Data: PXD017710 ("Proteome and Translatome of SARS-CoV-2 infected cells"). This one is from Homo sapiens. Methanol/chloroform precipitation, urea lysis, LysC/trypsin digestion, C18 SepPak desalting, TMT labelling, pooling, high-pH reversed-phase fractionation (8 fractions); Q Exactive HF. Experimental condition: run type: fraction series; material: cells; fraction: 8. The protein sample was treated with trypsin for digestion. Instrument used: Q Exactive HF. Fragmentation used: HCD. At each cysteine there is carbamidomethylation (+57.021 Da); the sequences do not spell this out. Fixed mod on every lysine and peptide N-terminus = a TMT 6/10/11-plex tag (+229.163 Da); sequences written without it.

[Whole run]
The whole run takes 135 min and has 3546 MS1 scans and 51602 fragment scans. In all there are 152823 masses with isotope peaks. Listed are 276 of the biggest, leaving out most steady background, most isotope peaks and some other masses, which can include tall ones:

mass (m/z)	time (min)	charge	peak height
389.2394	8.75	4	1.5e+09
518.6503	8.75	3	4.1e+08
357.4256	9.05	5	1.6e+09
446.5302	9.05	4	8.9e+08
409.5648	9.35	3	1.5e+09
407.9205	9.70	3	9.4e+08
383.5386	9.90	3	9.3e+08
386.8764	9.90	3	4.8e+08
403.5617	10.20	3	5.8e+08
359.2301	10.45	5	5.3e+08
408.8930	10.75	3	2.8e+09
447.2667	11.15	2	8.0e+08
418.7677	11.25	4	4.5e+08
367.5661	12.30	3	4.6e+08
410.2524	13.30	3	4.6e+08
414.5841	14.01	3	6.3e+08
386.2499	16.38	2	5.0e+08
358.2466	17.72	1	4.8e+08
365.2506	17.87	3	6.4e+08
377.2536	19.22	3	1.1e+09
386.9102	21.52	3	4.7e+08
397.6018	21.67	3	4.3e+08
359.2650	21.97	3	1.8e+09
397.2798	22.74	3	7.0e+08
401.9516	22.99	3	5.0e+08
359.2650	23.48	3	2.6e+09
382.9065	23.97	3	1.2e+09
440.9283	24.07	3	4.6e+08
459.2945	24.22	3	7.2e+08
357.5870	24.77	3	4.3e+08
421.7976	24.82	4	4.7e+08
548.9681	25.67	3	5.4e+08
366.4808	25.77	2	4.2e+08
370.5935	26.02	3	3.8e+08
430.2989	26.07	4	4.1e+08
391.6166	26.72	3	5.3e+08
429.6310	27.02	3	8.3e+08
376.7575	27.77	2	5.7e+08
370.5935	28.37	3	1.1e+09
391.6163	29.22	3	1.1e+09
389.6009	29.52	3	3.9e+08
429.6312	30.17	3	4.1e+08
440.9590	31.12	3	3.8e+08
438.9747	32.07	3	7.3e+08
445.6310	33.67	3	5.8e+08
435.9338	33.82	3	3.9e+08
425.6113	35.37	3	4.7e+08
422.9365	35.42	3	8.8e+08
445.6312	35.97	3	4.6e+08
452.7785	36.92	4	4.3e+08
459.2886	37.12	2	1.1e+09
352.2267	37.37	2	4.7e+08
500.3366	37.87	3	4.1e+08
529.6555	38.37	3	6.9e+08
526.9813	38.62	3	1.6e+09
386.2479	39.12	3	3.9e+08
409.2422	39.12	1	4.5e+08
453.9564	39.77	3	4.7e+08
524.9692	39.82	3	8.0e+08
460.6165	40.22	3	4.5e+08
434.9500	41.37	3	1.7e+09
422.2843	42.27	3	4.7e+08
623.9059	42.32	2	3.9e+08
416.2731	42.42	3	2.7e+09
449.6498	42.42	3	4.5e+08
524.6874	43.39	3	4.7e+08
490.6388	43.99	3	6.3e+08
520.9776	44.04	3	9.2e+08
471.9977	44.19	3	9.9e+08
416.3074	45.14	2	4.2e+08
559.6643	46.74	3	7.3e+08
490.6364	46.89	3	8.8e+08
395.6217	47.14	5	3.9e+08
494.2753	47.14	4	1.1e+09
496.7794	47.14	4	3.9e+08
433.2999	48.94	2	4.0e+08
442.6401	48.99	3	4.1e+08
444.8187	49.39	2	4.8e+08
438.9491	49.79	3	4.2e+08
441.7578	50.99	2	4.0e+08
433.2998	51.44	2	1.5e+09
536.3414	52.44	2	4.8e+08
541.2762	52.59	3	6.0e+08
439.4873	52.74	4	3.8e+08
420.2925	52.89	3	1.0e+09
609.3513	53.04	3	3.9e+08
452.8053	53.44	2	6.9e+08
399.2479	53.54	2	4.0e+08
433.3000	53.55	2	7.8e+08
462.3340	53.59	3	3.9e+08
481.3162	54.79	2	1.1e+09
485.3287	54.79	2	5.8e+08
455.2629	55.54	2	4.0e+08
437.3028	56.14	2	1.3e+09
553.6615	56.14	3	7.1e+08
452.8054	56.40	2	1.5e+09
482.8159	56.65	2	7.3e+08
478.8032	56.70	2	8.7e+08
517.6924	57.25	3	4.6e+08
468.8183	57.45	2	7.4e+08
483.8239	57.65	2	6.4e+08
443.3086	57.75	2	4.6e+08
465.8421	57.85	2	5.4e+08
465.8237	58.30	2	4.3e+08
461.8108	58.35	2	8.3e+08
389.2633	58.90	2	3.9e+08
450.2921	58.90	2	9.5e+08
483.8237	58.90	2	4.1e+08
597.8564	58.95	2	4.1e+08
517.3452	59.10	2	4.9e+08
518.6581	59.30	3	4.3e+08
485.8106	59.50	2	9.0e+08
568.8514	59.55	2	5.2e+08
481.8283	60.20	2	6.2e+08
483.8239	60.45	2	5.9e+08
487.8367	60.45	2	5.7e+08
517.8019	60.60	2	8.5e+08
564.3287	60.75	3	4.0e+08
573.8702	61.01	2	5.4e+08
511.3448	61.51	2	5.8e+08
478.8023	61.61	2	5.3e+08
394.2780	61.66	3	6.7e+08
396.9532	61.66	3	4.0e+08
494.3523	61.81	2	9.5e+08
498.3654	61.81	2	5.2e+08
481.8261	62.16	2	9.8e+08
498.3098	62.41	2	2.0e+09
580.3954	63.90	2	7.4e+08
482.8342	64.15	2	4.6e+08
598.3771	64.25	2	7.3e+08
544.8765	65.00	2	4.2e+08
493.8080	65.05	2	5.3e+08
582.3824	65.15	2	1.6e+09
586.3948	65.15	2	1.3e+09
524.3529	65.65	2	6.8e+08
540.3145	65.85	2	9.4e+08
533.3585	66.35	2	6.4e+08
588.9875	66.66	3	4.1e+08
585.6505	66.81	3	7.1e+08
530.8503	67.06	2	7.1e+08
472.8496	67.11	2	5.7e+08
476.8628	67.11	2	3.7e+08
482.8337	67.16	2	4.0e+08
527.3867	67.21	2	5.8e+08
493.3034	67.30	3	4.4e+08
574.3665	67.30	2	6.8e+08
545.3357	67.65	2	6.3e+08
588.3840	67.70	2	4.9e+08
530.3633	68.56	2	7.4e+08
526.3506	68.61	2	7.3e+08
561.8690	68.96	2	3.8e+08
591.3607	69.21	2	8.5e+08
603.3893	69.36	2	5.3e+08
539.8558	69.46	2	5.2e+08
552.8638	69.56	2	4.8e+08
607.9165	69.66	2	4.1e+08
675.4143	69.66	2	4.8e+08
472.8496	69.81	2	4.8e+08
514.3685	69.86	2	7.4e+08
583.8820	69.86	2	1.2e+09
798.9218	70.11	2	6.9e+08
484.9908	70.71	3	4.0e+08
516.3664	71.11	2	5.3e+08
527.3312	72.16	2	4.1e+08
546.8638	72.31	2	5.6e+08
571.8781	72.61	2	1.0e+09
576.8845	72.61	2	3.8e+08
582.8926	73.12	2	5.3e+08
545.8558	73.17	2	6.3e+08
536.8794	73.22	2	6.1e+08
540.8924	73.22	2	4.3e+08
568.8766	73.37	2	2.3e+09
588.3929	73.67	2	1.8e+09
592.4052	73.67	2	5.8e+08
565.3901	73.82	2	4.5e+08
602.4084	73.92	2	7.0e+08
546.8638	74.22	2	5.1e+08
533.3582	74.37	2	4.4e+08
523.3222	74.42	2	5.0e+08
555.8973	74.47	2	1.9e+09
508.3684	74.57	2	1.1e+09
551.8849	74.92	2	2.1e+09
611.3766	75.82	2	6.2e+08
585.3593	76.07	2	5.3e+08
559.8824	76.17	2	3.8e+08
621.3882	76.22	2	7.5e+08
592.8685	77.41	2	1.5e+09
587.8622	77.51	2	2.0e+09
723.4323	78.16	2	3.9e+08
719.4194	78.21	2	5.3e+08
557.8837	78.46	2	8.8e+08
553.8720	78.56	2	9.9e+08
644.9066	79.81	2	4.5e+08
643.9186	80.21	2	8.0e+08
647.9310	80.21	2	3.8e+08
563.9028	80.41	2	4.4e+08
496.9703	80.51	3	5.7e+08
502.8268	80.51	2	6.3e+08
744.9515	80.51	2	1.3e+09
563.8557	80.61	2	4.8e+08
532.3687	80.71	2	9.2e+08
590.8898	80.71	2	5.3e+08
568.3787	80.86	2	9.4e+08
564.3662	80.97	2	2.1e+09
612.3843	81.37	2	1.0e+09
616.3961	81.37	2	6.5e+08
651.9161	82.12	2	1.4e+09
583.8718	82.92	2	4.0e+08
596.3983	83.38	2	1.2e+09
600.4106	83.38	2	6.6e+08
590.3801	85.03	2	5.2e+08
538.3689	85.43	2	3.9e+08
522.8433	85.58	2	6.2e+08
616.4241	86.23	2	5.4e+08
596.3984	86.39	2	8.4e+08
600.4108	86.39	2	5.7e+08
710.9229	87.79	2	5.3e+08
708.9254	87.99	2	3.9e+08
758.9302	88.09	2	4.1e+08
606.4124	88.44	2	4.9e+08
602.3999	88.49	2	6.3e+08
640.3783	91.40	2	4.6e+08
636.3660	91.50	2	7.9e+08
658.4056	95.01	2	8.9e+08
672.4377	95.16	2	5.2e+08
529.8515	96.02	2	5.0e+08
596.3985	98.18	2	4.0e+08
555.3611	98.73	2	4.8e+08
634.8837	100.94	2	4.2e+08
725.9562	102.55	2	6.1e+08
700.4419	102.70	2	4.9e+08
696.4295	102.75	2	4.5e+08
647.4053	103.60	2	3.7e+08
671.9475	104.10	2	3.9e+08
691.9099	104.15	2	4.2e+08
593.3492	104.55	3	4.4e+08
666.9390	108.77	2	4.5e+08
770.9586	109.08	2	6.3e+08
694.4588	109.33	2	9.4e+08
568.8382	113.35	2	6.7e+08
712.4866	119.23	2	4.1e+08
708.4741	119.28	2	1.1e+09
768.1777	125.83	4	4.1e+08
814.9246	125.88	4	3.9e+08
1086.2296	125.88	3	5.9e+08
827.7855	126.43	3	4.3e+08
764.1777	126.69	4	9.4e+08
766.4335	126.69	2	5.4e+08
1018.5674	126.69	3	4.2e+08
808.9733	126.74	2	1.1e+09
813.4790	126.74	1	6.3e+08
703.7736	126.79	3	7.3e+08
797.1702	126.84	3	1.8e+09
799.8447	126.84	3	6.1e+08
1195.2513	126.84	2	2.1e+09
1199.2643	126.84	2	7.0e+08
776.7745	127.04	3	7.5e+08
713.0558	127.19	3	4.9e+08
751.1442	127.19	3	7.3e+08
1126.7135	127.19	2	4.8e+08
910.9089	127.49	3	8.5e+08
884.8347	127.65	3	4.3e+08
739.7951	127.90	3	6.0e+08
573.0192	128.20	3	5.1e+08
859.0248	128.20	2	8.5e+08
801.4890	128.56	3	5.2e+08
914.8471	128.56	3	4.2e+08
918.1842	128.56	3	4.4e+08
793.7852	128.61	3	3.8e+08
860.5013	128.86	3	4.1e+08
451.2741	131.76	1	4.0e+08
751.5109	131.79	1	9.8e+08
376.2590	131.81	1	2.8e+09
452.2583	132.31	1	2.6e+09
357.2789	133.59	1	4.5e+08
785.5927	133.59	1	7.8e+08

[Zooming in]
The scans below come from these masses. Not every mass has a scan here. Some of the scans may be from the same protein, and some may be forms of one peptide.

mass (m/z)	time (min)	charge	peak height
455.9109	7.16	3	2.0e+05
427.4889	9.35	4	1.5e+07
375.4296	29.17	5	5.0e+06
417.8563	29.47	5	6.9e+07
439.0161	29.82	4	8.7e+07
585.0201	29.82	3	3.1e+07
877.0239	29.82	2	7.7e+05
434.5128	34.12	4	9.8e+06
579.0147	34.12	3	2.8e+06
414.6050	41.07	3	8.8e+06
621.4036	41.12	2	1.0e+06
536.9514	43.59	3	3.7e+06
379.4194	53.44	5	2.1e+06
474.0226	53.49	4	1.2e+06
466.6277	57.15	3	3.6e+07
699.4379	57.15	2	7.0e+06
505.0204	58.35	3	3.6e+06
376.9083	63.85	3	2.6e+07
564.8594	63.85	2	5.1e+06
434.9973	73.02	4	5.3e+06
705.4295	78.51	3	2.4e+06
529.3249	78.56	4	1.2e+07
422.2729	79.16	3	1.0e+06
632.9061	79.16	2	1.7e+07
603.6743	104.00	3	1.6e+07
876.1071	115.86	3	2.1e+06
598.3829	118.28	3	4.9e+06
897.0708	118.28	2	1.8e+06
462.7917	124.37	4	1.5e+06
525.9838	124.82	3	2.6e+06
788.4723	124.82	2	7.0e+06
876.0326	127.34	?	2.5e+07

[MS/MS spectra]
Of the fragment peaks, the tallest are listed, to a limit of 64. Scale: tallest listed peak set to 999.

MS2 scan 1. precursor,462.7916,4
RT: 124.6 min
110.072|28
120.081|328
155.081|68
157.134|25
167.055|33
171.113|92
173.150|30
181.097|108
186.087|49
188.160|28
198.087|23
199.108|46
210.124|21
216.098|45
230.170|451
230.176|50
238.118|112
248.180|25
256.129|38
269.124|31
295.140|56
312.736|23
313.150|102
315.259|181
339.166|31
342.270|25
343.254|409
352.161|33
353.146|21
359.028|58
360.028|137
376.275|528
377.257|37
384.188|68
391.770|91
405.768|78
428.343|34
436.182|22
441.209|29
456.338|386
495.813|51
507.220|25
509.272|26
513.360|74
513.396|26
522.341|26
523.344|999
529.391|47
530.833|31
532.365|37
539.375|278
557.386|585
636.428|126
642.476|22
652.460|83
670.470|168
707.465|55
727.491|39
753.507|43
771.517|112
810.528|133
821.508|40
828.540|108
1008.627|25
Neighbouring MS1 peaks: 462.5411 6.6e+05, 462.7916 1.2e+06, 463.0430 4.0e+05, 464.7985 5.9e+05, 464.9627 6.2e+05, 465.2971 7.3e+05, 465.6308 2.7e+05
Interpretation: IITLTGPTNAIFK isolated at M+1 (confidence 99%)
From: Poly(rC)-binding protein 1 (PCBP1, Q15365)
Identified fragments:
523.344,y2
557.386,b3
376.275,y1
230.170,cleaved tag
343.254,b1
456.338,b2
120.081,immonium F
539.375,b3-H2O
315.259,a1
670.470,b4
810.528,b6-H2O
636.428,y3
238.118,int(TGP-H2O)
771.517,b5
181.097,int(PT-H2O)
828.540,b6
313.150,int(PTN)
171.113,int(PT-CO)
652.460,b4-H2O
384.188,int(PTNA)
155.081,int(GP)
295.140,int(PTN-H2O)
707.465,y4
186.087,int(NA)
529.391,a3
199.108,int(PT)
216.098,int(TN)
753.507,b5-H2O
821.508,y5
256.129,int(TGP)
428.343,a2
1008.627,b8-H2O
198.087,int(TN-H2O)
642.476,a4

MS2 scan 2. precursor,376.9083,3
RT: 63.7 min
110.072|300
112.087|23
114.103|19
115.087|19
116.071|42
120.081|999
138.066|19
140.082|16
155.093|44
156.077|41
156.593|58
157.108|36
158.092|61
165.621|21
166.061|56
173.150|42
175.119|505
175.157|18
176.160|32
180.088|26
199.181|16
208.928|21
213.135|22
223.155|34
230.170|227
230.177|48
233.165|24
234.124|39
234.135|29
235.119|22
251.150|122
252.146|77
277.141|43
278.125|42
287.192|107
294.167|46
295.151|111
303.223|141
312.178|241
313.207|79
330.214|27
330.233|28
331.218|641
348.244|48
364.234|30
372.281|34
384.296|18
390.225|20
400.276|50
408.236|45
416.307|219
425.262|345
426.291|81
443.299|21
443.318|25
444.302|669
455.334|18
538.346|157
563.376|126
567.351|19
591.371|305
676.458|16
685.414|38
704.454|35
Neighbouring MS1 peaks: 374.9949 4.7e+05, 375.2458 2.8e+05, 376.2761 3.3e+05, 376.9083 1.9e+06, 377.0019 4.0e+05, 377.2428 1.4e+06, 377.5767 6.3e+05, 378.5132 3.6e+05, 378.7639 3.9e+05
Interpretation: TIFLLHR (confidence 99%)
From: Translin-associated protein X (TSNAX, Q99598)
Identified fragments:
120.081,immonium F
444.302,b2
331.218,b1
175.119,y1
425.262,y3
591.371,b3
110.072,immonium H
312.178,y2
230.170,cleaved tag
416.307,a2
538.346,y4
303.223,a1
563.376,a3
251.150,int(LH)
295.151,y2-NH3
426.291,b2-H2O
158.092,y1-NH3
156.593,y2++
294.167,y2-H2O
408.236,y3-NH3
685.414,y5
157.108,y1-H2O
704.454,b4
223.155,int(LH-CO)
364.234,int(LLH)
112.087,immonium R-NH3
213.135,y3++
676.458,a4

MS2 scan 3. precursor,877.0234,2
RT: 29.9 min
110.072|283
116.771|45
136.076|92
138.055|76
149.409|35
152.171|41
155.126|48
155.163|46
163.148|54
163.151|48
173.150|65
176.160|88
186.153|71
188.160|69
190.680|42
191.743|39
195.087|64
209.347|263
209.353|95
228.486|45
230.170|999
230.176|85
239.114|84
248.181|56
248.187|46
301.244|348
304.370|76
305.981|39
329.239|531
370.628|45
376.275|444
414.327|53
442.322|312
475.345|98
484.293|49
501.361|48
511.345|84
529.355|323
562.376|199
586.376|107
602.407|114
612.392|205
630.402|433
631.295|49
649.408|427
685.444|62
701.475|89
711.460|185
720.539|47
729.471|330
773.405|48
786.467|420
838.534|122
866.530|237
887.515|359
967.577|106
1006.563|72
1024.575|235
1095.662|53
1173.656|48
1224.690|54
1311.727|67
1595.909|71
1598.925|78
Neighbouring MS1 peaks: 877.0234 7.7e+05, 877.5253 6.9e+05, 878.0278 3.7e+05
Interpretation: VLSTVHTHSSVK (confidence 99%)
From: Aminoacyl tRNA synthase complex-interacting multifunctional protein 2 (AIMP2, Q13155)
Identified fragments:
230.170,cleaved tag
329.239,b1
376.275,y1
630.402,b4
649.408,y4
786.467,y5
887.515,y6
301.244,a1
729.471,b5
529.355,b3
442.322,b2
110.072,immonium H
866.530,b6
1024.575,y7
612.392,b4-H2O
562.376,y3
711.460,b5-H2O
838.534,a6
602.407,a4
967.577,b7
475.345,y2
701.475,a5
239.114,int(HT)
511.345,b3-H2O
1006.563,y7-H2O
1311.727,y10
1224.690,y9
414.327,a2
484.293,b7++
501.361,a3
1173.656,b9-H2O

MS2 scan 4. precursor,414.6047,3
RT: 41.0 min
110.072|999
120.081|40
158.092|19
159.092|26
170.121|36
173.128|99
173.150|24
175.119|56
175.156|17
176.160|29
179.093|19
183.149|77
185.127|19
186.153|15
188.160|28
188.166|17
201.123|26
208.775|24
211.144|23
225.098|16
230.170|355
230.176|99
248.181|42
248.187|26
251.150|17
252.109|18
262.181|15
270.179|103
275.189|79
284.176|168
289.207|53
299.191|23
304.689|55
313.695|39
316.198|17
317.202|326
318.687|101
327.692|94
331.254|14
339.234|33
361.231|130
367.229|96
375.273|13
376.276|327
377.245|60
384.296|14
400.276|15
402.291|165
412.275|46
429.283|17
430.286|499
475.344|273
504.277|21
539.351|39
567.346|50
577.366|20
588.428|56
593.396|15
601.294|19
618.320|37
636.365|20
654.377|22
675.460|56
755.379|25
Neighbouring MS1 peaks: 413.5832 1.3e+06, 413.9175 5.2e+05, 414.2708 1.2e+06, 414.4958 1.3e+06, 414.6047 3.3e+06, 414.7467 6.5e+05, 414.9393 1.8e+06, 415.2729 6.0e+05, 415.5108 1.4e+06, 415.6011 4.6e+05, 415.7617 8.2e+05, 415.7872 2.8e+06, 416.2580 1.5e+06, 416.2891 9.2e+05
Interpretation: SLHSLVK (confidence 99%)
From: MAGUK p55 subfamily member 7 (MPP7, Q5T2T1)
Identified fragments:
110.072,immonium H
430.286,b2
230.170,cleaved tag
376.276,y1
317.202,b1
475.344,y2
284.176,b3++
402.291,a2
318.687,b4-H2O++
173.128,int(SL-CO)
327.692,b4++
675.460,y4
588.428,y3
289.207,a1
567.346,b3
412.275,b2-H2O
539.351,a3
201.123,int(SL)
654.377,b4
636.365,b4-H2O
251.150,int(LH)
225.098,int(HS)

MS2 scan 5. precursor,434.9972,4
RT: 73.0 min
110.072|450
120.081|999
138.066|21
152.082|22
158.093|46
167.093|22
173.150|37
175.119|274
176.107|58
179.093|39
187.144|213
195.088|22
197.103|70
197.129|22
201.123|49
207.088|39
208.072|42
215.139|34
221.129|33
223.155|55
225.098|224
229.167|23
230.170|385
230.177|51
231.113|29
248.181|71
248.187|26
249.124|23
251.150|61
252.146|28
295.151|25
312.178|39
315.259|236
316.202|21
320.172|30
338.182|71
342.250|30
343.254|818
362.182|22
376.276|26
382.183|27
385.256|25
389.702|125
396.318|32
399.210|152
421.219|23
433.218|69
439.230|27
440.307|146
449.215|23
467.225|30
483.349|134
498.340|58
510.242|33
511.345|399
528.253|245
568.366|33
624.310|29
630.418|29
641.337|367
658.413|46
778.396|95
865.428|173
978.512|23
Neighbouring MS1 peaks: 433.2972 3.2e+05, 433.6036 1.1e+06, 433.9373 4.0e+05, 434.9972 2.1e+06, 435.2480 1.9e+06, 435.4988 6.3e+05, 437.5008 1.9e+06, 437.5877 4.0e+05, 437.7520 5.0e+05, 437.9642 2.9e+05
Interpretation: LPAFTLSHLESHR (confidence 99%)
From: BOS complex subunit NCLN (NCLN, Q969V3)
Identified fragments:
120.081,immonium F
343.254,b1
110.072,immonium H
511.345,b3
230.170,cleaved tag
641.337,y5
175.119,y1
528.253,y4
315.259,a1
225.098,int(SH)
187.144,int(TL-CO)
865.428,y7
399.210,y3
440.307,b2
483.349,a3
389.702,y6++
778.396,y6
338.182,int(LSH)
197.103,int(SH-CO)
433.218,y7++
251.150,int(HL)
223.155,int(HL-CO)
201.123,int(LS)
158.093,y1-NH3
658.413,b4
312.178,y2
207.088,int(SH-H2O)
215.139,int(TL)
221.129,int(FT-CO)
510.242,y4-H2O
320.172,int(LSH-H2O)
467.225,int(SHLE)
630.418,a4
624.310,y5-NH3
231.113,int(FT-H2O)
382.183,y3-NH3
439.230,int(TLSH)
295.151,y2-NH3
978.512,y8
249.124,int(FT)
197.129,int(TL-H2O)

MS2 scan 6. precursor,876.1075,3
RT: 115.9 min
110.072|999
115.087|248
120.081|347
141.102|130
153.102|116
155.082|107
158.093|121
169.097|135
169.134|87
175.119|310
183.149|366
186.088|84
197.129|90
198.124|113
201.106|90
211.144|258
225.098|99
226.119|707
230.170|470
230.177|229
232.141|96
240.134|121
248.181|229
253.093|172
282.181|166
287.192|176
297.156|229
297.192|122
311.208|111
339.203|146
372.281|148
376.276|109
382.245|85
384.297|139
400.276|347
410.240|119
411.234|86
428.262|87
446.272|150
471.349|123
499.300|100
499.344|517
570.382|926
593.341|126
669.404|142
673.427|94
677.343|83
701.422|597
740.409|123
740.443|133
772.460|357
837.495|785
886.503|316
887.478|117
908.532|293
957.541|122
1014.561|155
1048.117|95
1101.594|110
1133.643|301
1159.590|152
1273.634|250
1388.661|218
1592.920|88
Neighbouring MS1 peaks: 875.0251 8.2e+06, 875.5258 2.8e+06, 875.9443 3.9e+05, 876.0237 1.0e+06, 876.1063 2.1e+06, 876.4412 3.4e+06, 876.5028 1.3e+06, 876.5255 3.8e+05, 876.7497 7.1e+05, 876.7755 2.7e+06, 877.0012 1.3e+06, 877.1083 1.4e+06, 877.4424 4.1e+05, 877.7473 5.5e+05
Interpretation: GLVAMANAGSHDNGSQFFFTLGR (confidence 99%)
From: Spliceosome-associated protein CWC27 homolog (CWC27, Q6UX04)
Identified fragments:
110.072,immonium H
570.382,b4
701.422,b5
499.344,b3
230.170,cleaved tag
772.460,b6
400.276,b2
120.081,immonium F
886.503,b7
175.119,y1
1273.634,y11
1388.661,y12
287.192,b1
253.093,int(HD)
1014.561,b9
1159.590,y10
446.272,y4
372.281,a2
593.341,y5
740.409,y6
471.349,a3
957.541,b8
158.093,y1-NH3
887.478,y7
1101.594,b10
225.098,int(SH)
232.141,y2
673.427,a5
428.262,y4-H2O
186.088,int(AN)
677.343,b12++

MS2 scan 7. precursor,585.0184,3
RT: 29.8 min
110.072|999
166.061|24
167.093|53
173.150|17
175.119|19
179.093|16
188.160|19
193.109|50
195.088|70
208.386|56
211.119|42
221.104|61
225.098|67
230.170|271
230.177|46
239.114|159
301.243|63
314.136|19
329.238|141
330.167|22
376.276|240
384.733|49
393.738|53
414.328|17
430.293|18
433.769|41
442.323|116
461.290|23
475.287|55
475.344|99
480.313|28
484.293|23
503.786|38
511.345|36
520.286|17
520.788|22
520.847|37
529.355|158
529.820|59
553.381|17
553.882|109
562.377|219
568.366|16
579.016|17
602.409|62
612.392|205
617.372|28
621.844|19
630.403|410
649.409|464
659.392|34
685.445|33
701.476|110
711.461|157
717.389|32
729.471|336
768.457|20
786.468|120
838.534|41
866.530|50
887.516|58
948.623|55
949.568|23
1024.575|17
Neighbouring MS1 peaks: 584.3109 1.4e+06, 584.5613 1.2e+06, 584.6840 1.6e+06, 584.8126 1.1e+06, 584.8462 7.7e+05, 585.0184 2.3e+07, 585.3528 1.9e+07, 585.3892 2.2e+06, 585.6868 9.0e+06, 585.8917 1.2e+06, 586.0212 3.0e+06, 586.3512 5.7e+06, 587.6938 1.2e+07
Same neutral mass as scan 3, in a different charge state and at about the same time. Shared peaks include that scan's b7++, y1, y2, y3, y4, y5, y6 and y7.
Interpretation: VLSTVHTHSSVK (confidence 99%)
From: Aminoacyl tRNA synthase complex-interacting multifunctional protein 2 (AIMP2, Q13155)
Identified fragments:
110.072,immonium H
649.409,y4
630.403,b4
729.471,b5
230.170,cleaved tag
376.276,y1
562.377,y3
612.392,b4-H2O
239.114,int(HT)
529.355,b3
711.461,b5-H2O
329.238,b1
786.468,y5
442.323,b2
701.476,a5
475.344,y2
225.098,int(HS)
301.243,a1
602.409,a4
221.104,int(HT-H2O)
887.516,y6
475.287,b7-H2O++
393.738,y5++
866.530,b6
384.733,y5-H2O++
211.119,int(HT-CO)
838.534,a6
433.769,b6++
503.786,y7-H2O++
511.345,b3-H2O
949.568,b7-H2O
484.293,b7++
768.457,y5-H2O
1024.575,y7
414.328,a2
579.016,precursor-H2O+++

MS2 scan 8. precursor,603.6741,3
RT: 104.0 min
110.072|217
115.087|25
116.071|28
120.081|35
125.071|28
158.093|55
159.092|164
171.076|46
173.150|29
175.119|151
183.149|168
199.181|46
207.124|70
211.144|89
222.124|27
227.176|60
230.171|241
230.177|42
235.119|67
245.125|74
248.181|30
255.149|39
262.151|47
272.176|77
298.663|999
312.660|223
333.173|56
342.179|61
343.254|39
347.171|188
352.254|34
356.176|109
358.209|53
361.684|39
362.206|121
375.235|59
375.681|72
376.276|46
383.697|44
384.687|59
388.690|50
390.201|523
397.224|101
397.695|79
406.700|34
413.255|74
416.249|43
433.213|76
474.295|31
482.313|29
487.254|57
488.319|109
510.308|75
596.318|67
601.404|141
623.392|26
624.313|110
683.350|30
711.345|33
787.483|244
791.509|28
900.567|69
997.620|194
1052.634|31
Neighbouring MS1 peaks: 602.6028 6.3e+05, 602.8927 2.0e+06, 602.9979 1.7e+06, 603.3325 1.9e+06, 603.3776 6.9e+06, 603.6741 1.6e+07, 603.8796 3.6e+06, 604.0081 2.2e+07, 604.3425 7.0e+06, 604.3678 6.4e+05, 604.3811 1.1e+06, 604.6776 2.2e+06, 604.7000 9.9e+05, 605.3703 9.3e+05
Interpretation: CPHSTPLWLLLSR (confidence 99%)
From: Pre-mRNA-processing factor 6 (PRPF6, O94906)
Identified fragments:
390.201,b1
787.483,y6
230.171,cleaved tag
312.660,b3++
110.072,immonium H
997.620,y8
347.171,b4-H2O++
183.149,int(PL-CO)
159.092,immonium W
175.119,y1
601.404,y5
362.206,a1
624.313,b3
356.176,b4++
488.319,y4
397.224,int(PLW)
211.144,int(PL)
397.695,b5-H2O++
510.308,int(PLWL)
245.125,y2-NH3
413.255,int(LWL)
207.124,int(PH-CO)
900.567,y7
596.318,a3
235.119,int(PH)
227.176,int(LL)
375.235,y3
487.254,b2
158.093,y1-NH3
358.209,y3-NH3
262.151,y2
199.181,int(LL-CO)
406.700,b5++
711.345,b4
683.350,a4
623.392,int(PLWLL)

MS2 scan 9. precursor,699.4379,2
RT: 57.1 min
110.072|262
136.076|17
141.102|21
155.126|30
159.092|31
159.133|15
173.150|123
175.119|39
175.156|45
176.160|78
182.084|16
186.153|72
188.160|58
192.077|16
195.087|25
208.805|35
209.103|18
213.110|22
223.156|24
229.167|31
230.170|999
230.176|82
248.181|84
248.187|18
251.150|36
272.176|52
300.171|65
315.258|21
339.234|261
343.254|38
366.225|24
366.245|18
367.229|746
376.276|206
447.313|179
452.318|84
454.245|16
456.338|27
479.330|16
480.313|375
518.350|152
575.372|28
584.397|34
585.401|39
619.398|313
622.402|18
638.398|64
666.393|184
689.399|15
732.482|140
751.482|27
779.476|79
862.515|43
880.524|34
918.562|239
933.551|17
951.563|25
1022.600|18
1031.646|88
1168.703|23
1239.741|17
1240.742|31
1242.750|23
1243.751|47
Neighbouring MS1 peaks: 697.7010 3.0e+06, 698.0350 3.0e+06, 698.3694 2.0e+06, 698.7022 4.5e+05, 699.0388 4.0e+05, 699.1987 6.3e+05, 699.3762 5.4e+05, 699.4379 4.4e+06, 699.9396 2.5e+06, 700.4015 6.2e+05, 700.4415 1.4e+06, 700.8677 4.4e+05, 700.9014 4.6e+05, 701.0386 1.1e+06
Interpretation: HIWITAAK (confidence 99%)
From: Pre-mRNA-processing factor 6 (PRPF6, O94906)
Identified fragments:
230.170,cleaved tag
367.229,b1
480.313,b2
619.398,y4
110.072,immonium H
339.234,a1
918.562,y6
376.276,y1
666.393,b3
447.313,y2
518.350,y3
732.482,y5
1031.646,y7
452.318,a2
779.476,b4
300.171,int(IW)
638.398,a3
272.176,int(IW-CO)
862.515,b5-H2O
880.524,b5
159.092,immonium W
751.482,a4
951.563,b6
1022.600,b7
933.551,b6-H2O

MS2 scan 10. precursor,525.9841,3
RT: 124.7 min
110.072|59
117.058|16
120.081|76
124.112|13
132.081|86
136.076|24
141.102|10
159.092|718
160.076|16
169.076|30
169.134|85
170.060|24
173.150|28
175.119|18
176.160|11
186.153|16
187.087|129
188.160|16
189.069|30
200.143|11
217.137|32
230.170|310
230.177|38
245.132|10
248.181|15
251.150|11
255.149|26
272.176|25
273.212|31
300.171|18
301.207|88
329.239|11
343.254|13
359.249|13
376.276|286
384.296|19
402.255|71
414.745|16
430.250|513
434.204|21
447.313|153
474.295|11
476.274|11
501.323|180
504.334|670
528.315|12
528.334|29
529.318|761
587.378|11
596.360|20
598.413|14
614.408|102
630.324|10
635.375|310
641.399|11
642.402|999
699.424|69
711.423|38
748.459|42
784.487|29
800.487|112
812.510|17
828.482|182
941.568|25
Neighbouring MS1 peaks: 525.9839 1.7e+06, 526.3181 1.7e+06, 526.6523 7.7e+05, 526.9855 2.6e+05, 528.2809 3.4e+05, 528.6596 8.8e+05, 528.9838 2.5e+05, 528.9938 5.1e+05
Interpretation: AEVLWLMGAK (confidence 99%)
From: Pre-mRNA-processing factor 6 (PRPF6, O94906)
Identified fragments:
642.402,b4
529.318,b3
159.092,immonium W
504.334,y3
430.250,b2
230.170,cleaved tag
635.375,y4
376.276,y1
828.482,b5
501.323,a3
447.313,y2
800.487,a5
614.408,a4
301.207,b1
402.255,a2
748.459,y5
217.137,int(LM-CO)
273.212,a1
189.069,int(MG)
272.176,int(LW-CO)
941.568,b6
300.171,int(LW)
359.249,y1-NH3
245.132,int(LM)

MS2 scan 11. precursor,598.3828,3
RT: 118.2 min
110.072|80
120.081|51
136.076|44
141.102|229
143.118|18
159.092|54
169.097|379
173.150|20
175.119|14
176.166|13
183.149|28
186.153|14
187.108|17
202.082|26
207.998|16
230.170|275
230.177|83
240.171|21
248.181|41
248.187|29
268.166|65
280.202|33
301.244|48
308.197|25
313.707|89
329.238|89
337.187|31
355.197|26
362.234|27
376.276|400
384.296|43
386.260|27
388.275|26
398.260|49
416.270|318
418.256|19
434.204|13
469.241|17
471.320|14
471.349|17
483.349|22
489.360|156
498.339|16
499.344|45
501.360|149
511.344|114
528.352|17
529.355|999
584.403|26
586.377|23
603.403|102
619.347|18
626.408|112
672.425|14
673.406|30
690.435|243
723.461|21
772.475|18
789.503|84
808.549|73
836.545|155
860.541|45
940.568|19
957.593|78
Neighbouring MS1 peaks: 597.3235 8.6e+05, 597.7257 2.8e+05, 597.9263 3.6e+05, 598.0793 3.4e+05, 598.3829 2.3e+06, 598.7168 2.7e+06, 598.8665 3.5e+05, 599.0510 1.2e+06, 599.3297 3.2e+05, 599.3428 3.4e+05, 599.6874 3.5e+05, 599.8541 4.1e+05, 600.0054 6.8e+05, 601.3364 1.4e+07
Interpretation: VSLPPIPAVSNIK (confidence 99%)
From: Ubiquitin-associated protein 1 (UBAP1, Q9NZ09)
Identified fragments:
529.355,b3
376.276,y1
169.097,int(PA)
416.270,b2
230.170,cleaved tag
690.435,y4
141.102,int(PA-CO)
489.360,y2
836.545,b6
501.360,a3
511.344,b3-H2O
626.408,b4
603.403,y3
329.238,b1
789.503,y5
957.593,y7
808.549,a6
268.166,int(PAV)
398.260,b2-H2O
301.244,a1
860.541,y6
673.406,y4-NH3
355.197,int(PAVS)
202.082,int(SN)
388.275,a2
308.197,int(LPP)
586.377,y3-NH3
723.461,b5
940.568,y7-NH3
772.475,y5-NH3
187.108,int(VS)
471.349,y2-H2O
469.241,int(PAVSN)
672.425,y4-H2O

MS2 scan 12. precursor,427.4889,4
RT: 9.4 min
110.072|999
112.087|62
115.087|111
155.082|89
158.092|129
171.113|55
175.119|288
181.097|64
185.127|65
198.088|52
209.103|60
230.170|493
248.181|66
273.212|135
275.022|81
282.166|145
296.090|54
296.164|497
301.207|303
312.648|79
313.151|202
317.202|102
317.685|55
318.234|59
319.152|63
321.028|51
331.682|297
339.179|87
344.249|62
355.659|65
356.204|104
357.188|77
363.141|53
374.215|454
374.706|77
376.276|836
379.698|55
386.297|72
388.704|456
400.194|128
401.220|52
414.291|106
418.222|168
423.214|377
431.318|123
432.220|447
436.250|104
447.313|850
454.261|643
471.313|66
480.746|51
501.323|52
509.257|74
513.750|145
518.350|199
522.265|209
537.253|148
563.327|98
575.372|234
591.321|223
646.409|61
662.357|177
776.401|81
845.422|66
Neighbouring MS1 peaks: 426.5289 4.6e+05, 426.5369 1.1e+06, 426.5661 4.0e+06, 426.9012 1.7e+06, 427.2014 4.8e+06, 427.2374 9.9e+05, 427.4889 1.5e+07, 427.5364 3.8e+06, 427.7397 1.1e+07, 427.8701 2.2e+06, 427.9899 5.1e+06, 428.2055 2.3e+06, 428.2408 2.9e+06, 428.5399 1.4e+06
Interpretation: SHHANSPTAGAAK (confidence 99%)
From: Microtubule-associated protein RP/EB family member 2 (MAPRE2, Q15555)
Identified fragments:
110.072,immonium H
447.313,y2
376.276,y1
454.261,b2
296.164,b3++
230.170,cleaved tag
388.704,b5++
432.220,b6++
423.214,b6-H2O++
331.682,b4++
575.372,y4
591.321,b3
522.265,b8-H2O++
518.350,y3
662.357,b4
436.250,b2-H2O
317.202,b1
563.327,a3
776.401,b5
845.422,b6-H2O
646.409,y5
209.103,int(HA)
379.698,b5-H2O++
501.323,y3-NH3
480.746,b7++

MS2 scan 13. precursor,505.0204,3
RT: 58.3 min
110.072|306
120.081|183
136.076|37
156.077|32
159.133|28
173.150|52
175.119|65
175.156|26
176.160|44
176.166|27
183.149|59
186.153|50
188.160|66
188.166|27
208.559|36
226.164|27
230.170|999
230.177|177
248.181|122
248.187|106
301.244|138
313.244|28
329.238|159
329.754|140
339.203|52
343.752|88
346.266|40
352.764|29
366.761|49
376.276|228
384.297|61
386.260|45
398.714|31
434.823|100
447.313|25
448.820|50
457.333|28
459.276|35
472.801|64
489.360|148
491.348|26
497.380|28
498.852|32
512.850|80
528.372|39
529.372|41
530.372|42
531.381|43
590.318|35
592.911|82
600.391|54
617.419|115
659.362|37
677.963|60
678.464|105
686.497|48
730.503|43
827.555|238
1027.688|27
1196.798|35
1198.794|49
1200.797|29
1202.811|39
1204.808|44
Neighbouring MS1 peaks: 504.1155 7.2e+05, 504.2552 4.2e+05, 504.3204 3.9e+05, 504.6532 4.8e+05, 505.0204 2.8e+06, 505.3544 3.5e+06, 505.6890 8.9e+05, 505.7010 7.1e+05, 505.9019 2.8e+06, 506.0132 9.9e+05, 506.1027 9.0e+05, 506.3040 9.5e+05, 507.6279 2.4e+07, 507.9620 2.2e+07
Interpretation: VKPIQLK (confidence 99%)
From: DDB1- and CUL4-associated factor 5 (DCAF5, Q96JK2)
Identified fragments:
230.170,cleaved tag
827.555,y5
376.276,y1
329.238,b1
489.360,y2
301.244,a1
617.419,y3
343.752,b2++
592.911,y6++
512.850,b5++
600.391,y3-NH3
339.203,int(PIQ)
448.820,b4++
686.497,b2
730.503,y4

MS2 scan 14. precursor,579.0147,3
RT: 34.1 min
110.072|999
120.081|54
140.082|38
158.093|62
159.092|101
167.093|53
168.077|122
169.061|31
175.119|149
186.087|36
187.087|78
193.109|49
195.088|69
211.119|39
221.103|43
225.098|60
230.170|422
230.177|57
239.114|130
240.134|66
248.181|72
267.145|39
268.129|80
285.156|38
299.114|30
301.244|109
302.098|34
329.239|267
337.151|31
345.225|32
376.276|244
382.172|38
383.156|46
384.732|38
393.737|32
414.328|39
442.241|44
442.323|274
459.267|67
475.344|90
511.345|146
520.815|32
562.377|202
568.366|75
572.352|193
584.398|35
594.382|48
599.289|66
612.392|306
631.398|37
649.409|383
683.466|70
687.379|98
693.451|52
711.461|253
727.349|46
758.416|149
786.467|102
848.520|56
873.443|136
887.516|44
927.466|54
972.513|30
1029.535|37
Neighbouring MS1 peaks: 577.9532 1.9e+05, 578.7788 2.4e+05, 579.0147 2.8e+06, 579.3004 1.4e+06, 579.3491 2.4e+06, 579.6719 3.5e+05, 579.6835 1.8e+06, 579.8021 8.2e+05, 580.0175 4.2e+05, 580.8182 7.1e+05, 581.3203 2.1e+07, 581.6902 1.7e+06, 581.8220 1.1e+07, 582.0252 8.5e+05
Compared with scan 3, this peptide measures about 18.01 Da lighter. Shared peaks include scan 3's b1, b2, y1, y2, y3, y4, y5 and y6. Shifted by that mass: scan 3's b3 to 511.345, b4 to 612.392, b5 to 711.461, b6 to 848.520.
Interpretation: VLS[-18.0106]TVHTHSSVK (confidence 85%)
From: Aminoacyl tRNA synthase complex-interacting multifunctional protein 2 (AIMP2, Q13155)
Identified fragments:
110.072,immonium H
230.170,cleaved tag
649.409,y4
612.392,b4
442.323,b2
329.239,b1
711.461,b5
376.276,y1
562.377,y3
511.345,b3
239.114,int(HT)
301.244,a1
786.467,y5
475.344,y2
683.466,a5
225.098,int(HS)
848.520,b6
693.451,b5-H2O
594.382,b4-H2O
887.516,y6
221.103,int(HT-H2O)
211.119,int(HT-CO)
414.328,a2
384.732,y5-H2O++
631.398,y4-H2O
584.398,a4
393.737,y5++

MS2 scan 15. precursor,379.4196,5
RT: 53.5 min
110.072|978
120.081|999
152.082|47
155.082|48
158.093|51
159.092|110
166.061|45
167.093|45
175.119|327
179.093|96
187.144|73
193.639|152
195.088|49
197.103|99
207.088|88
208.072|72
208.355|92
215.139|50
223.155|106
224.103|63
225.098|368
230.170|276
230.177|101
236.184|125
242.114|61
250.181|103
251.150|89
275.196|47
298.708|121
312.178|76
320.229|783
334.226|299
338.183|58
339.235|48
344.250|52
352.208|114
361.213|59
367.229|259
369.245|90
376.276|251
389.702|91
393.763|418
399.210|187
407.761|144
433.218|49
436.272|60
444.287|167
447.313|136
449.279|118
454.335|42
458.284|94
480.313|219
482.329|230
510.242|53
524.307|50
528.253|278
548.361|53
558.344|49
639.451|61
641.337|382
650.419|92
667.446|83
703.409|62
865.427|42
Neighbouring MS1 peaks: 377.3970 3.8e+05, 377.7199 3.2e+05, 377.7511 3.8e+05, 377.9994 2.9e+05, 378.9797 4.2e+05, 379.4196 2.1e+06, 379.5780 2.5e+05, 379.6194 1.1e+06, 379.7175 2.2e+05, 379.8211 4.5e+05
Compared with scan 5, this peptide measures about 156.10 Da heavier. The peaks in common include scan 5's y1, y2, y3, y4, y5, y6++, y7 and y7++. Shifted by that mass: scan 5's b3 to 667.446 (b4 here).
Interpretation: RLPAFTLSHLESHR (confidence 99%)
From: BOS complex subunit NCLN (NCLN, Q969V3)
Identified fragments:
120.081,immonium F
110.072,immonium H
641.337,y5
225.098,int(SH)
175.119,y1
334.226,b4++
528.253,y4
230.170,cleaved tag
482.329,b2-NH3
399.210,y3
193.639,b1++
407.761,b5++
298.708,b3++
449.279,b6-H2O++
223.155,int(HL-CO)
250.181,b2++
197.103,int(SH-CO)
458.284,b6++
650.419,b4-NH3
389.702,y6++
251.150,int(HL)
207.088,int(SH-H2O)
667.446,b4
312.178,y2
187.144,int(TL-CO)
639.451,a4
338.183,int(LSH)
510.242,y4-H2O
158.093,y1-NH3
215.139,int(TL)
433.218,y7++
558.344,b8++
865.427,y7

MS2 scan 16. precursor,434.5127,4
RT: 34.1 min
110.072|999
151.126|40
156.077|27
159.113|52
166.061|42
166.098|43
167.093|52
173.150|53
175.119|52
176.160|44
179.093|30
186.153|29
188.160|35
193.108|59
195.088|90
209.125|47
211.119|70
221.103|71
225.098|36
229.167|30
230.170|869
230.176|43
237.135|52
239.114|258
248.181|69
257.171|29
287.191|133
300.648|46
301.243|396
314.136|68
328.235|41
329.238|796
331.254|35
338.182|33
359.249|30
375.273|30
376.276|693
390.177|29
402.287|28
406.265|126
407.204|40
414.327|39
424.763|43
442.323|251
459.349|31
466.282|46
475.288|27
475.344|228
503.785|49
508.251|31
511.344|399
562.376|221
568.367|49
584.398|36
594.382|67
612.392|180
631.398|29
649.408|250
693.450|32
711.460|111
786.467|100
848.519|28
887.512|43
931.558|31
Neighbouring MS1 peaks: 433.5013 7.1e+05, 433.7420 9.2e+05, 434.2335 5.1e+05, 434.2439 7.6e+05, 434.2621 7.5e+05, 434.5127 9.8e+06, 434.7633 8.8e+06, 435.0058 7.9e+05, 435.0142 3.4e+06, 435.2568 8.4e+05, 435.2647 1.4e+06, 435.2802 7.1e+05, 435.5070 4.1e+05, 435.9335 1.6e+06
The same neutral mass as scan 14, at another charge and at about the same time. The peaks in common include that scan's b5, b6, y1, y2, y3, y4, y5 and y6.
Interpretation: VLS[-18.0106]TVHTHSSVK (confidence 90%)
From: Aminoacyl tRNA synthase complex-interacting multifunctional protein 2 (AIMP2, Q13155)
Identified fragments:
110.072,immonium H
230.170,cleaved tag
329.238,b1
376.276,y1
511.344,b3
301.243,a1
239.114,int(HT)
442.323,b2
649.408,y4
475.344,y2
562.376,y3
612.392,b4
711.460,b5
786.467,y5
221.103,int(HT-H2O)
211.119,int(HT-CO)
594.382,b4-H2O
237.135,int(VH)
503.785,y7-H2O++
466.282,b7-H2O++
424.763,b6++
887.512,y6
407.204,int(S[-18.0106]TVH)
414.327,a2
225.098,int(HS)
584.398,a4
338.182,int(TVH)
693.450,b5-H2O
931.558,b7-H2O
359.249,y1-NH3
631.398,y4-H2O
848.519,b6
475.288,b7++

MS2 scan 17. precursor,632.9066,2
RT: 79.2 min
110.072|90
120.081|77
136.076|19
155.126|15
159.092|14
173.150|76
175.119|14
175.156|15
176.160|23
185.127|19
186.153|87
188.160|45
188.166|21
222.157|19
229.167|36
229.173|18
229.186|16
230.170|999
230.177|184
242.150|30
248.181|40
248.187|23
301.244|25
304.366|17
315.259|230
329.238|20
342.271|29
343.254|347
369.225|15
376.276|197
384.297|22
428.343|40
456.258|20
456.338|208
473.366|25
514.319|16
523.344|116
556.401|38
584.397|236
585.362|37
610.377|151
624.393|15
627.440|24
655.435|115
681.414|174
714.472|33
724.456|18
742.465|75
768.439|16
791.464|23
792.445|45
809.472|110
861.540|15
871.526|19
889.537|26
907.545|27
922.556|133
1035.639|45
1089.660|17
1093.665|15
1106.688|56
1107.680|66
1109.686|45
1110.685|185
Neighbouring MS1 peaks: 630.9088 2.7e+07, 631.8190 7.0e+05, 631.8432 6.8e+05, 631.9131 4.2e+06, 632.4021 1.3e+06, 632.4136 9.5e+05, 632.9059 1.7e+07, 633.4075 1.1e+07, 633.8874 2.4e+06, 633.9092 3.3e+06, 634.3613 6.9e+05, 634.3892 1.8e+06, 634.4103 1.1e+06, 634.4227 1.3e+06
Interpretation: LLQASFK (confidence 99%)
From: Microtubule-associated protein RP/EB family member 2 (MAPRE2, Q15555)
Identified fragments:
230.170,cleaved tag
343.254,b1
584.397,b3
315.259,a1
456.338,b2
376.276,y1
681.414,y4
610.377,y3
922.556,y6
523.344,y2
655.435,b4
809.472,y5
120.081,immonium F
742.465,b5
792.445,y5-NH3
428.343,a2
556.401,a3
714.472,a5
242.150,int(LQ)
889.537,b6
627.440,a4
791.464,y5-H2O
871.526,b6-H2O
724.456,b5-H2O
861.540,a6
624.393,precursor-NH3++

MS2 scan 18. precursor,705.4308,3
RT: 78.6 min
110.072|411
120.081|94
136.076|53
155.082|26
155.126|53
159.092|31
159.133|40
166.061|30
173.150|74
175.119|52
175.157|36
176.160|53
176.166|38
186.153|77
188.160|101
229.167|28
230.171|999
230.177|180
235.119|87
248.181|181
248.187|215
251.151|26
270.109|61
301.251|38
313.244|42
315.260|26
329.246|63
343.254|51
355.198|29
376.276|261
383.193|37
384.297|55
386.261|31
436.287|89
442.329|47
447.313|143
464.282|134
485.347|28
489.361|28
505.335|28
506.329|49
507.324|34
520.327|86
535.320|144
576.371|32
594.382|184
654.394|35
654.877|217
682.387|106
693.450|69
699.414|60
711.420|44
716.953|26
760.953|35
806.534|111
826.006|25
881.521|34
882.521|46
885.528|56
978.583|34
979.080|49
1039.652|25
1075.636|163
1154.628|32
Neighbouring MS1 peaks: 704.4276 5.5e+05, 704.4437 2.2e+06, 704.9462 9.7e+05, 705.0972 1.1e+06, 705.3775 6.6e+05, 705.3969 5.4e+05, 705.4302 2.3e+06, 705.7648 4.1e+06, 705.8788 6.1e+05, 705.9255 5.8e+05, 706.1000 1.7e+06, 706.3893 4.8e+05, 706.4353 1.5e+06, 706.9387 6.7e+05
Interpretation: PHAFKPGDLVFAK (confidence 99%)
From: Hepatoma-derived growth factor-related protein 2 (HDGFL2, Q7Z4V5)
Identified fragments:
230.171,cleaved tag
110.072,immonium H
376.276,y1
654.877,b8++
594.382,y3
1075.636,y8
535.320,b3
447.313,y2
464.282,b2
806.534,y5
682.387,b4
120.081,immonium F
436.287,a2
520.327,b5++
693.450,y4
270.109,int(PGD)
885.528,y12-H2O++
711.420,b9++
383.193,int(PGDL)
654.394,a4
760.953,b10++
507.324,a3
978.583,y7
576.371,y3-H2O
505.335,int(FK)
155.082,int(PG)
716.953,y9++
1039.652,b5
826.006,y11++

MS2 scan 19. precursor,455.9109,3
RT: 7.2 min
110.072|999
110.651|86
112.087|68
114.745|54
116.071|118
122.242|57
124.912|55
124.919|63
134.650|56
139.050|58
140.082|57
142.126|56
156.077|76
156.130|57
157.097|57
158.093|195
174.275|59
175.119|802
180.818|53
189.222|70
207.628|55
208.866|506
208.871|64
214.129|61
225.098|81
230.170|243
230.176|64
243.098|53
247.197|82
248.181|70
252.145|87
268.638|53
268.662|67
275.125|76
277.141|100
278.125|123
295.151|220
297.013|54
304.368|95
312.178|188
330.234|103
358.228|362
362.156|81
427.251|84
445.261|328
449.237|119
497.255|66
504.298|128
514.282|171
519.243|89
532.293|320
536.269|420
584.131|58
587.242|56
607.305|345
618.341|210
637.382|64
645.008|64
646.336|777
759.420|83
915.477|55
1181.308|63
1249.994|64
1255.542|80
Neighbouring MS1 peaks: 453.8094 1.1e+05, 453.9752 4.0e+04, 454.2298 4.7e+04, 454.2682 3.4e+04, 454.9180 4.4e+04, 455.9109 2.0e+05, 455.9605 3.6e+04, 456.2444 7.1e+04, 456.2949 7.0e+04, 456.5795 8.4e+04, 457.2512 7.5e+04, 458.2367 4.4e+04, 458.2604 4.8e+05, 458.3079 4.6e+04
Interpretation: QSSNLASHHR (confidence 99%)
From: Zinc finger protein 160 (ZNF160, Q9HCG1)
Identified fragments:
110.072,immonium H
175.119,y1
646.336,b4
536.269,y4
358.228,b1
607.305,y5
445.261,b2
532.293,b3
230.170,cleaved tag
295.151,y2-NH3
618.341,a4
158.093,y1-NH3
312.178,y2
514.282,b3-H2O
504.298,a3
449.237,y3
330.234,a1
519.243,y4-NH3
427.251,b2-H2O
759.420,b5
225.098,int(SH)
362.156,int(SHH)
275.125,int(HH)
112.087,immonium R-NH3
268.638,y4++

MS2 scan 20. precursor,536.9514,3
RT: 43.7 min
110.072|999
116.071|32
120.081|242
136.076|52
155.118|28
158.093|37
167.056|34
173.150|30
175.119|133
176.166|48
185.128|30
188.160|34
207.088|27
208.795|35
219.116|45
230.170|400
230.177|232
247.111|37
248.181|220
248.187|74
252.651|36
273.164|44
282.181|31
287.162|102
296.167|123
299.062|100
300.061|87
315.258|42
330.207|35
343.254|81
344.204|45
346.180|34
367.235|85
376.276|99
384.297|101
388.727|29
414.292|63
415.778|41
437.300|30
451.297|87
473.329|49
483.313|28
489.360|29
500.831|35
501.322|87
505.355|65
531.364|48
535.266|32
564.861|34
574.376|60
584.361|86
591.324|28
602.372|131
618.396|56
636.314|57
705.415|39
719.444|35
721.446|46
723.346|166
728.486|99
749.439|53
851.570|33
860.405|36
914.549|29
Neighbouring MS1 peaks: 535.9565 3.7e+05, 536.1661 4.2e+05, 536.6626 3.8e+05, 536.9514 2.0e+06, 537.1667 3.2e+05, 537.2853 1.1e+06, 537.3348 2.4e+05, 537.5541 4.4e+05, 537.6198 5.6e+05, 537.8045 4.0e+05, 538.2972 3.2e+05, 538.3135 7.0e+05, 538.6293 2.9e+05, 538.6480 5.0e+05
Interpretation: LASTFHSTSCLR (confidence 99%)
From: Ubiquitin-associated protein 1 (UBAP1, Q9NZ09)
Identified fragments:
110.072,immonium H
230.170,cleaved tag
120.081,immonium F
723.346,y6
175.119,y1
602.372,b4
501.322,b3
584.361,b4-H2O
343.254,b1
414.292,b2
574.376,a4
636.314,y5
749.439,b5
473.329,a3
721.446,a5
315.258,a1
158.093,y1-NH3
860.405,y7
535.266,y4
483.313,b3-H2O

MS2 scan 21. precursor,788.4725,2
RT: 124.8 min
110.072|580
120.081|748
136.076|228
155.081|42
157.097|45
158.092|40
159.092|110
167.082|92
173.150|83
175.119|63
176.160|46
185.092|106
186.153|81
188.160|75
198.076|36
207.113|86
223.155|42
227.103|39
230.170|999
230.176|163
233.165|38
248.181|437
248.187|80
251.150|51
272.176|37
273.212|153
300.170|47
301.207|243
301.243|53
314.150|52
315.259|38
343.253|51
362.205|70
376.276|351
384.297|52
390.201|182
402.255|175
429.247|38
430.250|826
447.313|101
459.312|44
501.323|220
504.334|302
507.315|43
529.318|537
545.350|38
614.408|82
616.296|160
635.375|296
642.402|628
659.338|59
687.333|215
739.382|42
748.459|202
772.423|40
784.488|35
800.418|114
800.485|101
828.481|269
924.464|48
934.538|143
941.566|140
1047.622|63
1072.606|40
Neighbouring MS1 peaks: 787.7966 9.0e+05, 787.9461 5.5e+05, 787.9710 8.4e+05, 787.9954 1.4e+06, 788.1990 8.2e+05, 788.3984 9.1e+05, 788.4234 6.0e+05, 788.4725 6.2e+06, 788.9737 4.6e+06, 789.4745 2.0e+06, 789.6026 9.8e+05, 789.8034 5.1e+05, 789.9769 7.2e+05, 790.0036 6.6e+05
Same neutral mass as scan 10, at another charge and at about the same time. The peaks in common include that scan's b4, b5, b6, y1, y2, y3, y4 and y5.
Interpretation: AEVLWLMGAK (confidence 99%)
From: Pre-mRNA-processing factor 6 (PRPF6, O94906)
Identified fragments:
230.170,cleaved tag
430.250,b2
642.402,b4
529.318,b3
376.276,y1
504.334,y3
635.375,y4
828.481,b5
301.207,b1
501.323,a3
748.459,y5
402.255,a2
273.212,a1
934.538,y6
941.566,b6
159.092,immonium W
800.485,a5
447.313,y2
614.408,a4
1047.622,y7
300.170,int(LW)
1072.606,b7
272.176,int(LW-CO)

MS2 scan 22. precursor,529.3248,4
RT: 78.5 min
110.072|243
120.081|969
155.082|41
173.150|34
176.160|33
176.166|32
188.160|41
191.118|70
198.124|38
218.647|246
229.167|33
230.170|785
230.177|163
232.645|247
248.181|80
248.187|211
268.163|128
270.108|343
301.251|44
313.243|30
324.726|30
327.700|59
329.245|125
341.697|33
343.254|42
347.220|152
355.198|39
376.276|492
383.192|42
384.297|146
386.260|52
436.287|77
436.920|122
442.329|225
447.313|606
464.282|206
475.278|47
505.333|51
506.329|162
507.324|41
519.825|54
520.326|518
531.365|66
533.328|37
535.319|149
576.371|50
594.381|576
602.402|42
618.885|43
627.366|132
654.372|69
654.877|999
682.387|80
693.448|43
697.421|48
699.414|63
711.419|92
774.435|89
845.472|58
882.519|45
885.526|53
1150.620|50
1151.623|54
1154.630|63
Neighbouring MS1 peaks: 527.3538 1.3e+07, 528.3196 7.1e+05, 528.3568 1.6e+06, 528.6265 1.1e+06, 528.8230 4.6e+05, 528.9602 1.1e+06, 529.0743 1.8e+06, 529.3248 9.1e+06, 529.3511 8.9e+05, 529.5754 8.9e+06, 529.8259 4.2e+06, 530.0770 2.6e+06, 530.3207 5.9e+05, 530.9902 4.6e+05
The same neutral mass as scan 18, in a different charge state and at about the same time. Shared peaks include scan 18's b4, b5++, b8++, b9++, y1, y2, y3 and y4.
Interpretation: PHAFKPGDLVFAK (confidence 99%)
From: Hepatoma-derived growth factor-related protein 2 (HDGFL2, Q7Z4V5)
Identified fragments:
654.877,b8++
120.081,immonium F
230.170,cleaved tag
447.313,y2
594.381,y3
520.326,b5++
376.276,y1
270.108,int(PGD)
232.645,b2++
110.072,immonium H
464.282,b2
347.220,b5+++
535.319,b3
627.366,int(KPGD)
268.163,b3++
436.920,b8+++
711.419,b9++
682.387,b4
436.287,a2
885.526,y12-H2O++
505.333,int(FK)
576.371,y3-H2O
693.448,y4
383.192,int(PGDL)
507.324,a3
155.082,int(PG)
341.697,b4++

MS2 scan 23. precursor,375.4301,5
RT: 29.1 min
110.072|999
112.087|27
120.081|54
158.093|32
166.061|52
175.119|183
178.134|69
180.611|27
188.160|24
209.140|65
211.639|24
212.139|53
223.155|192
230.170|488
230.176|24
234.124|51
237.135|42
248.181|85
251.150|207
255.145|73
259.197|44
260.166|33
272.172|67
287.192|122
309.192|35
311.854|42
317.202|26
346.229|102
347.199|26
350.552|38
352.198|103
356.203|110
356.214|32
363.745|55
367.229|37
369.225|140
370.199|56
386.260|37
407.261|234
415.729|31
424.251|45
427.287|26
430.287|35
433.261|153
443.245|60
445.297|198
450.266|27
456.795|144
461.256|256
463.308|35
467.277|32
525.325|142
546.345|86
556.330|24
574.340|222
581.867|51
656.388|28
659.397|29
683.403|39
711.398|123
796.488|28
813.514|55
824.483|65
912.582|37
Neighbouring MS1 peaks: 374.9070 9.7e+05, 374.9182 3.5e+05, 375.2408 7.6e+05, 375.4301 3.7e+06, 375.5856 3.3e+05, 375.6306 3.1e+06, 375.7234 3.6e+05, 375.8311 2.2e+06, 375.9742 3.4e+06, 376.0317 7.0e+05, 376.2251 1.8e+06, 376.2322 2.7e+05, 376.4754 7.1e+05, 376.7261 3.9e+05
Interpretation: GSSLHLHVSKPPR (confidence 99%)
From: BOS complex subunit NCLN (NCLN, Q969V3)
Identified fragments:
110.072,immonium H
230.170,cleaved tag
461.256,b3
407.261,y5++
574.340,b4
251.150,int(LH)
445.297,int(SK)
223.155,int(LH-CO)
175.119,y1
433.261,a3
456.795,y6++
525.325,y7++
369.225,y3
711.398,b5
287.192,b1
356.203,b5++
352.198,y3-NH3
346.229,a2
546.345,a4
255.145,y2-NH3
272.172,y2
824.483,b6
209.140,int(HV-CO)
443.245,b3-H2O
363.745,y4++
813.514,y5
581.867,y8++
259.197,a1
237.135,int(HV)
683.403,a5
350.552,y7+++
912.582,y6
356.214,b2-H2O
158.093,y1-NH3
796.488,y5-NH3
112.087,immonium R-NH3
347.199,b5-H2O++
427.287,int(SK-H2O)
556.330,b4-H2O

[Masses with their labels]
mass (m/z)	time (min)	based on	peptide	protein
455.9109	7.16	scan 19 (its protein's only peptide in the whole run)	QSSNLASHHR	ZNF160 (rests on one peptide)
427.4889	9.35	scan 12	SHHANSPTAGAAK	MAPRE2
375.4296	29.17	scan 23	GSSLHLHVSKPPR	NCLN
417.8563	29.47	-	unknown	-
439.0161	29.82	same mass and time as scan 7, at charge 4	VLSTVHTHSSVK	AIMP2
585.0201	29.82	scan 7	VLSTVHTHSSVK	AIMP2
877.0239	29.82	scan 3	VLSTVHTHSSVK	AIMP2
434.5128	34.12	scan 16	VLS[-18.0106]TVHTHSSVK	AIMP2
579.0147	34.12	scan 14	VLS[-18.0106]TVHTHSSVK	AIMP2
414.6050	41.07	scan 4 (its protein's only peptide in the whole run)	SLHSLVK	MPP7 (rests on one peptide)
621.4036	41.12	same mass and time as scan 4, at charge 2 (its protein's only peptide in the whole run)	SLHSLVK	MPP7 (rests on one peptide)
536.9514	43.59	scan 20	LASTFHSTSCLR	UBAP1
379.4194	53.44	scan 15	RLPAFTLSHLESHR	NCLN
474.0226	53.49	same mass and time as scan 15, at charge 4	RLPAFTLSHLESHR	NCLN
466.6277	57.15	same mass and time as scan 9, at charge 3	HIWITAAK	PRPF6
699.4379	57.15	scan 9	HIWITAAK	PRPF6
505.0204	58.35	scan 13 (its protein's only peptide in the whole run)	VKPIQLK	DCAF5 (rests on one peptide)
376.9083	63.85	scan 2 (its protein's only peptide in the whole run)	TIFLLHR	TSNAX (rests on one peptide)
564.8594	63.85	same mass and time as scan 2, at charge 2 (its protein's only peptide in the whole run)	TIFLLHR	TSNAX (rests on one peptide)
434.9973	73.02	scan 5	LPAFTLSHLESHR	NCLN
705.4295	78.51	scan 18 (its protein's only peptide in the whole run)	PHAFKPGDLVFAK	HDGFL2 (rests on one peptide)
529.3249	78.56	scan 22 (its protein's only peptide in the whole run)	PHAFKPGDLVFAK	HDGFL2 (rests on one peptide)
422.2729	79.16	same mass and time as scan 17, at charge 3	LLQASFK	MAPRE2
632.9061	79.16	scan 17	LLQASFK	MAPRE2
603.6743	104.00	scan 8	CPHSTPLWLLLSR	PRPF6
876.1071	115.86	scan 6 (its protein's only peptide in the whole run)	GLVAMANAGSHDNGSQFFFTLGR	CWC27 (rests on one peptide)
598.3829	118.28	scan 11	VSLPPIPAVSNIK	UBAP1
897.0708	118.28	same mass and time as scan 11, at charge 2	VSLPPIPAVSNIK	UBAP1
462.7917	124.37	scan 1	IITLTGPTNAIFK isolated at M+1	PCBP1
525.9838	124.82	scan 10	AEVLWLMGAK	PRPF6
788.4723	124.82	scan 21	AEVLWLMGAK	PRPF6
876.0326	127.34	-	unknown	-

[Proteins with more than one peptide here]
- Scans 5, 15 and 23: 3 peptides of BOS complex subunit NCLN (NCLN, Q969V3). These scans cover residues 317-329 and 379-392 of its 563 residues.
- Scans 8, 9, 10 and 21: 3 peptides of Pre-mRNA-processing factor 6 (PRPF6, O94906). These scans cover residues 465-472, 607-616 and 739-751 of its 941 residues.
- Scans 11 and 20: 2 peptides of Ubiquitin-associated protein 1 (UBAP1, Q9NZ09). These scans cover residues 252-264 and 283-294 of its 502 residues.
- Scans 12 and 17: 2 peptides of Microtubule-associated protein RP/EB family member 2 (MAPRE2, Q15555). These scans cover residues 120-126 and 195-207 of its 327 residues.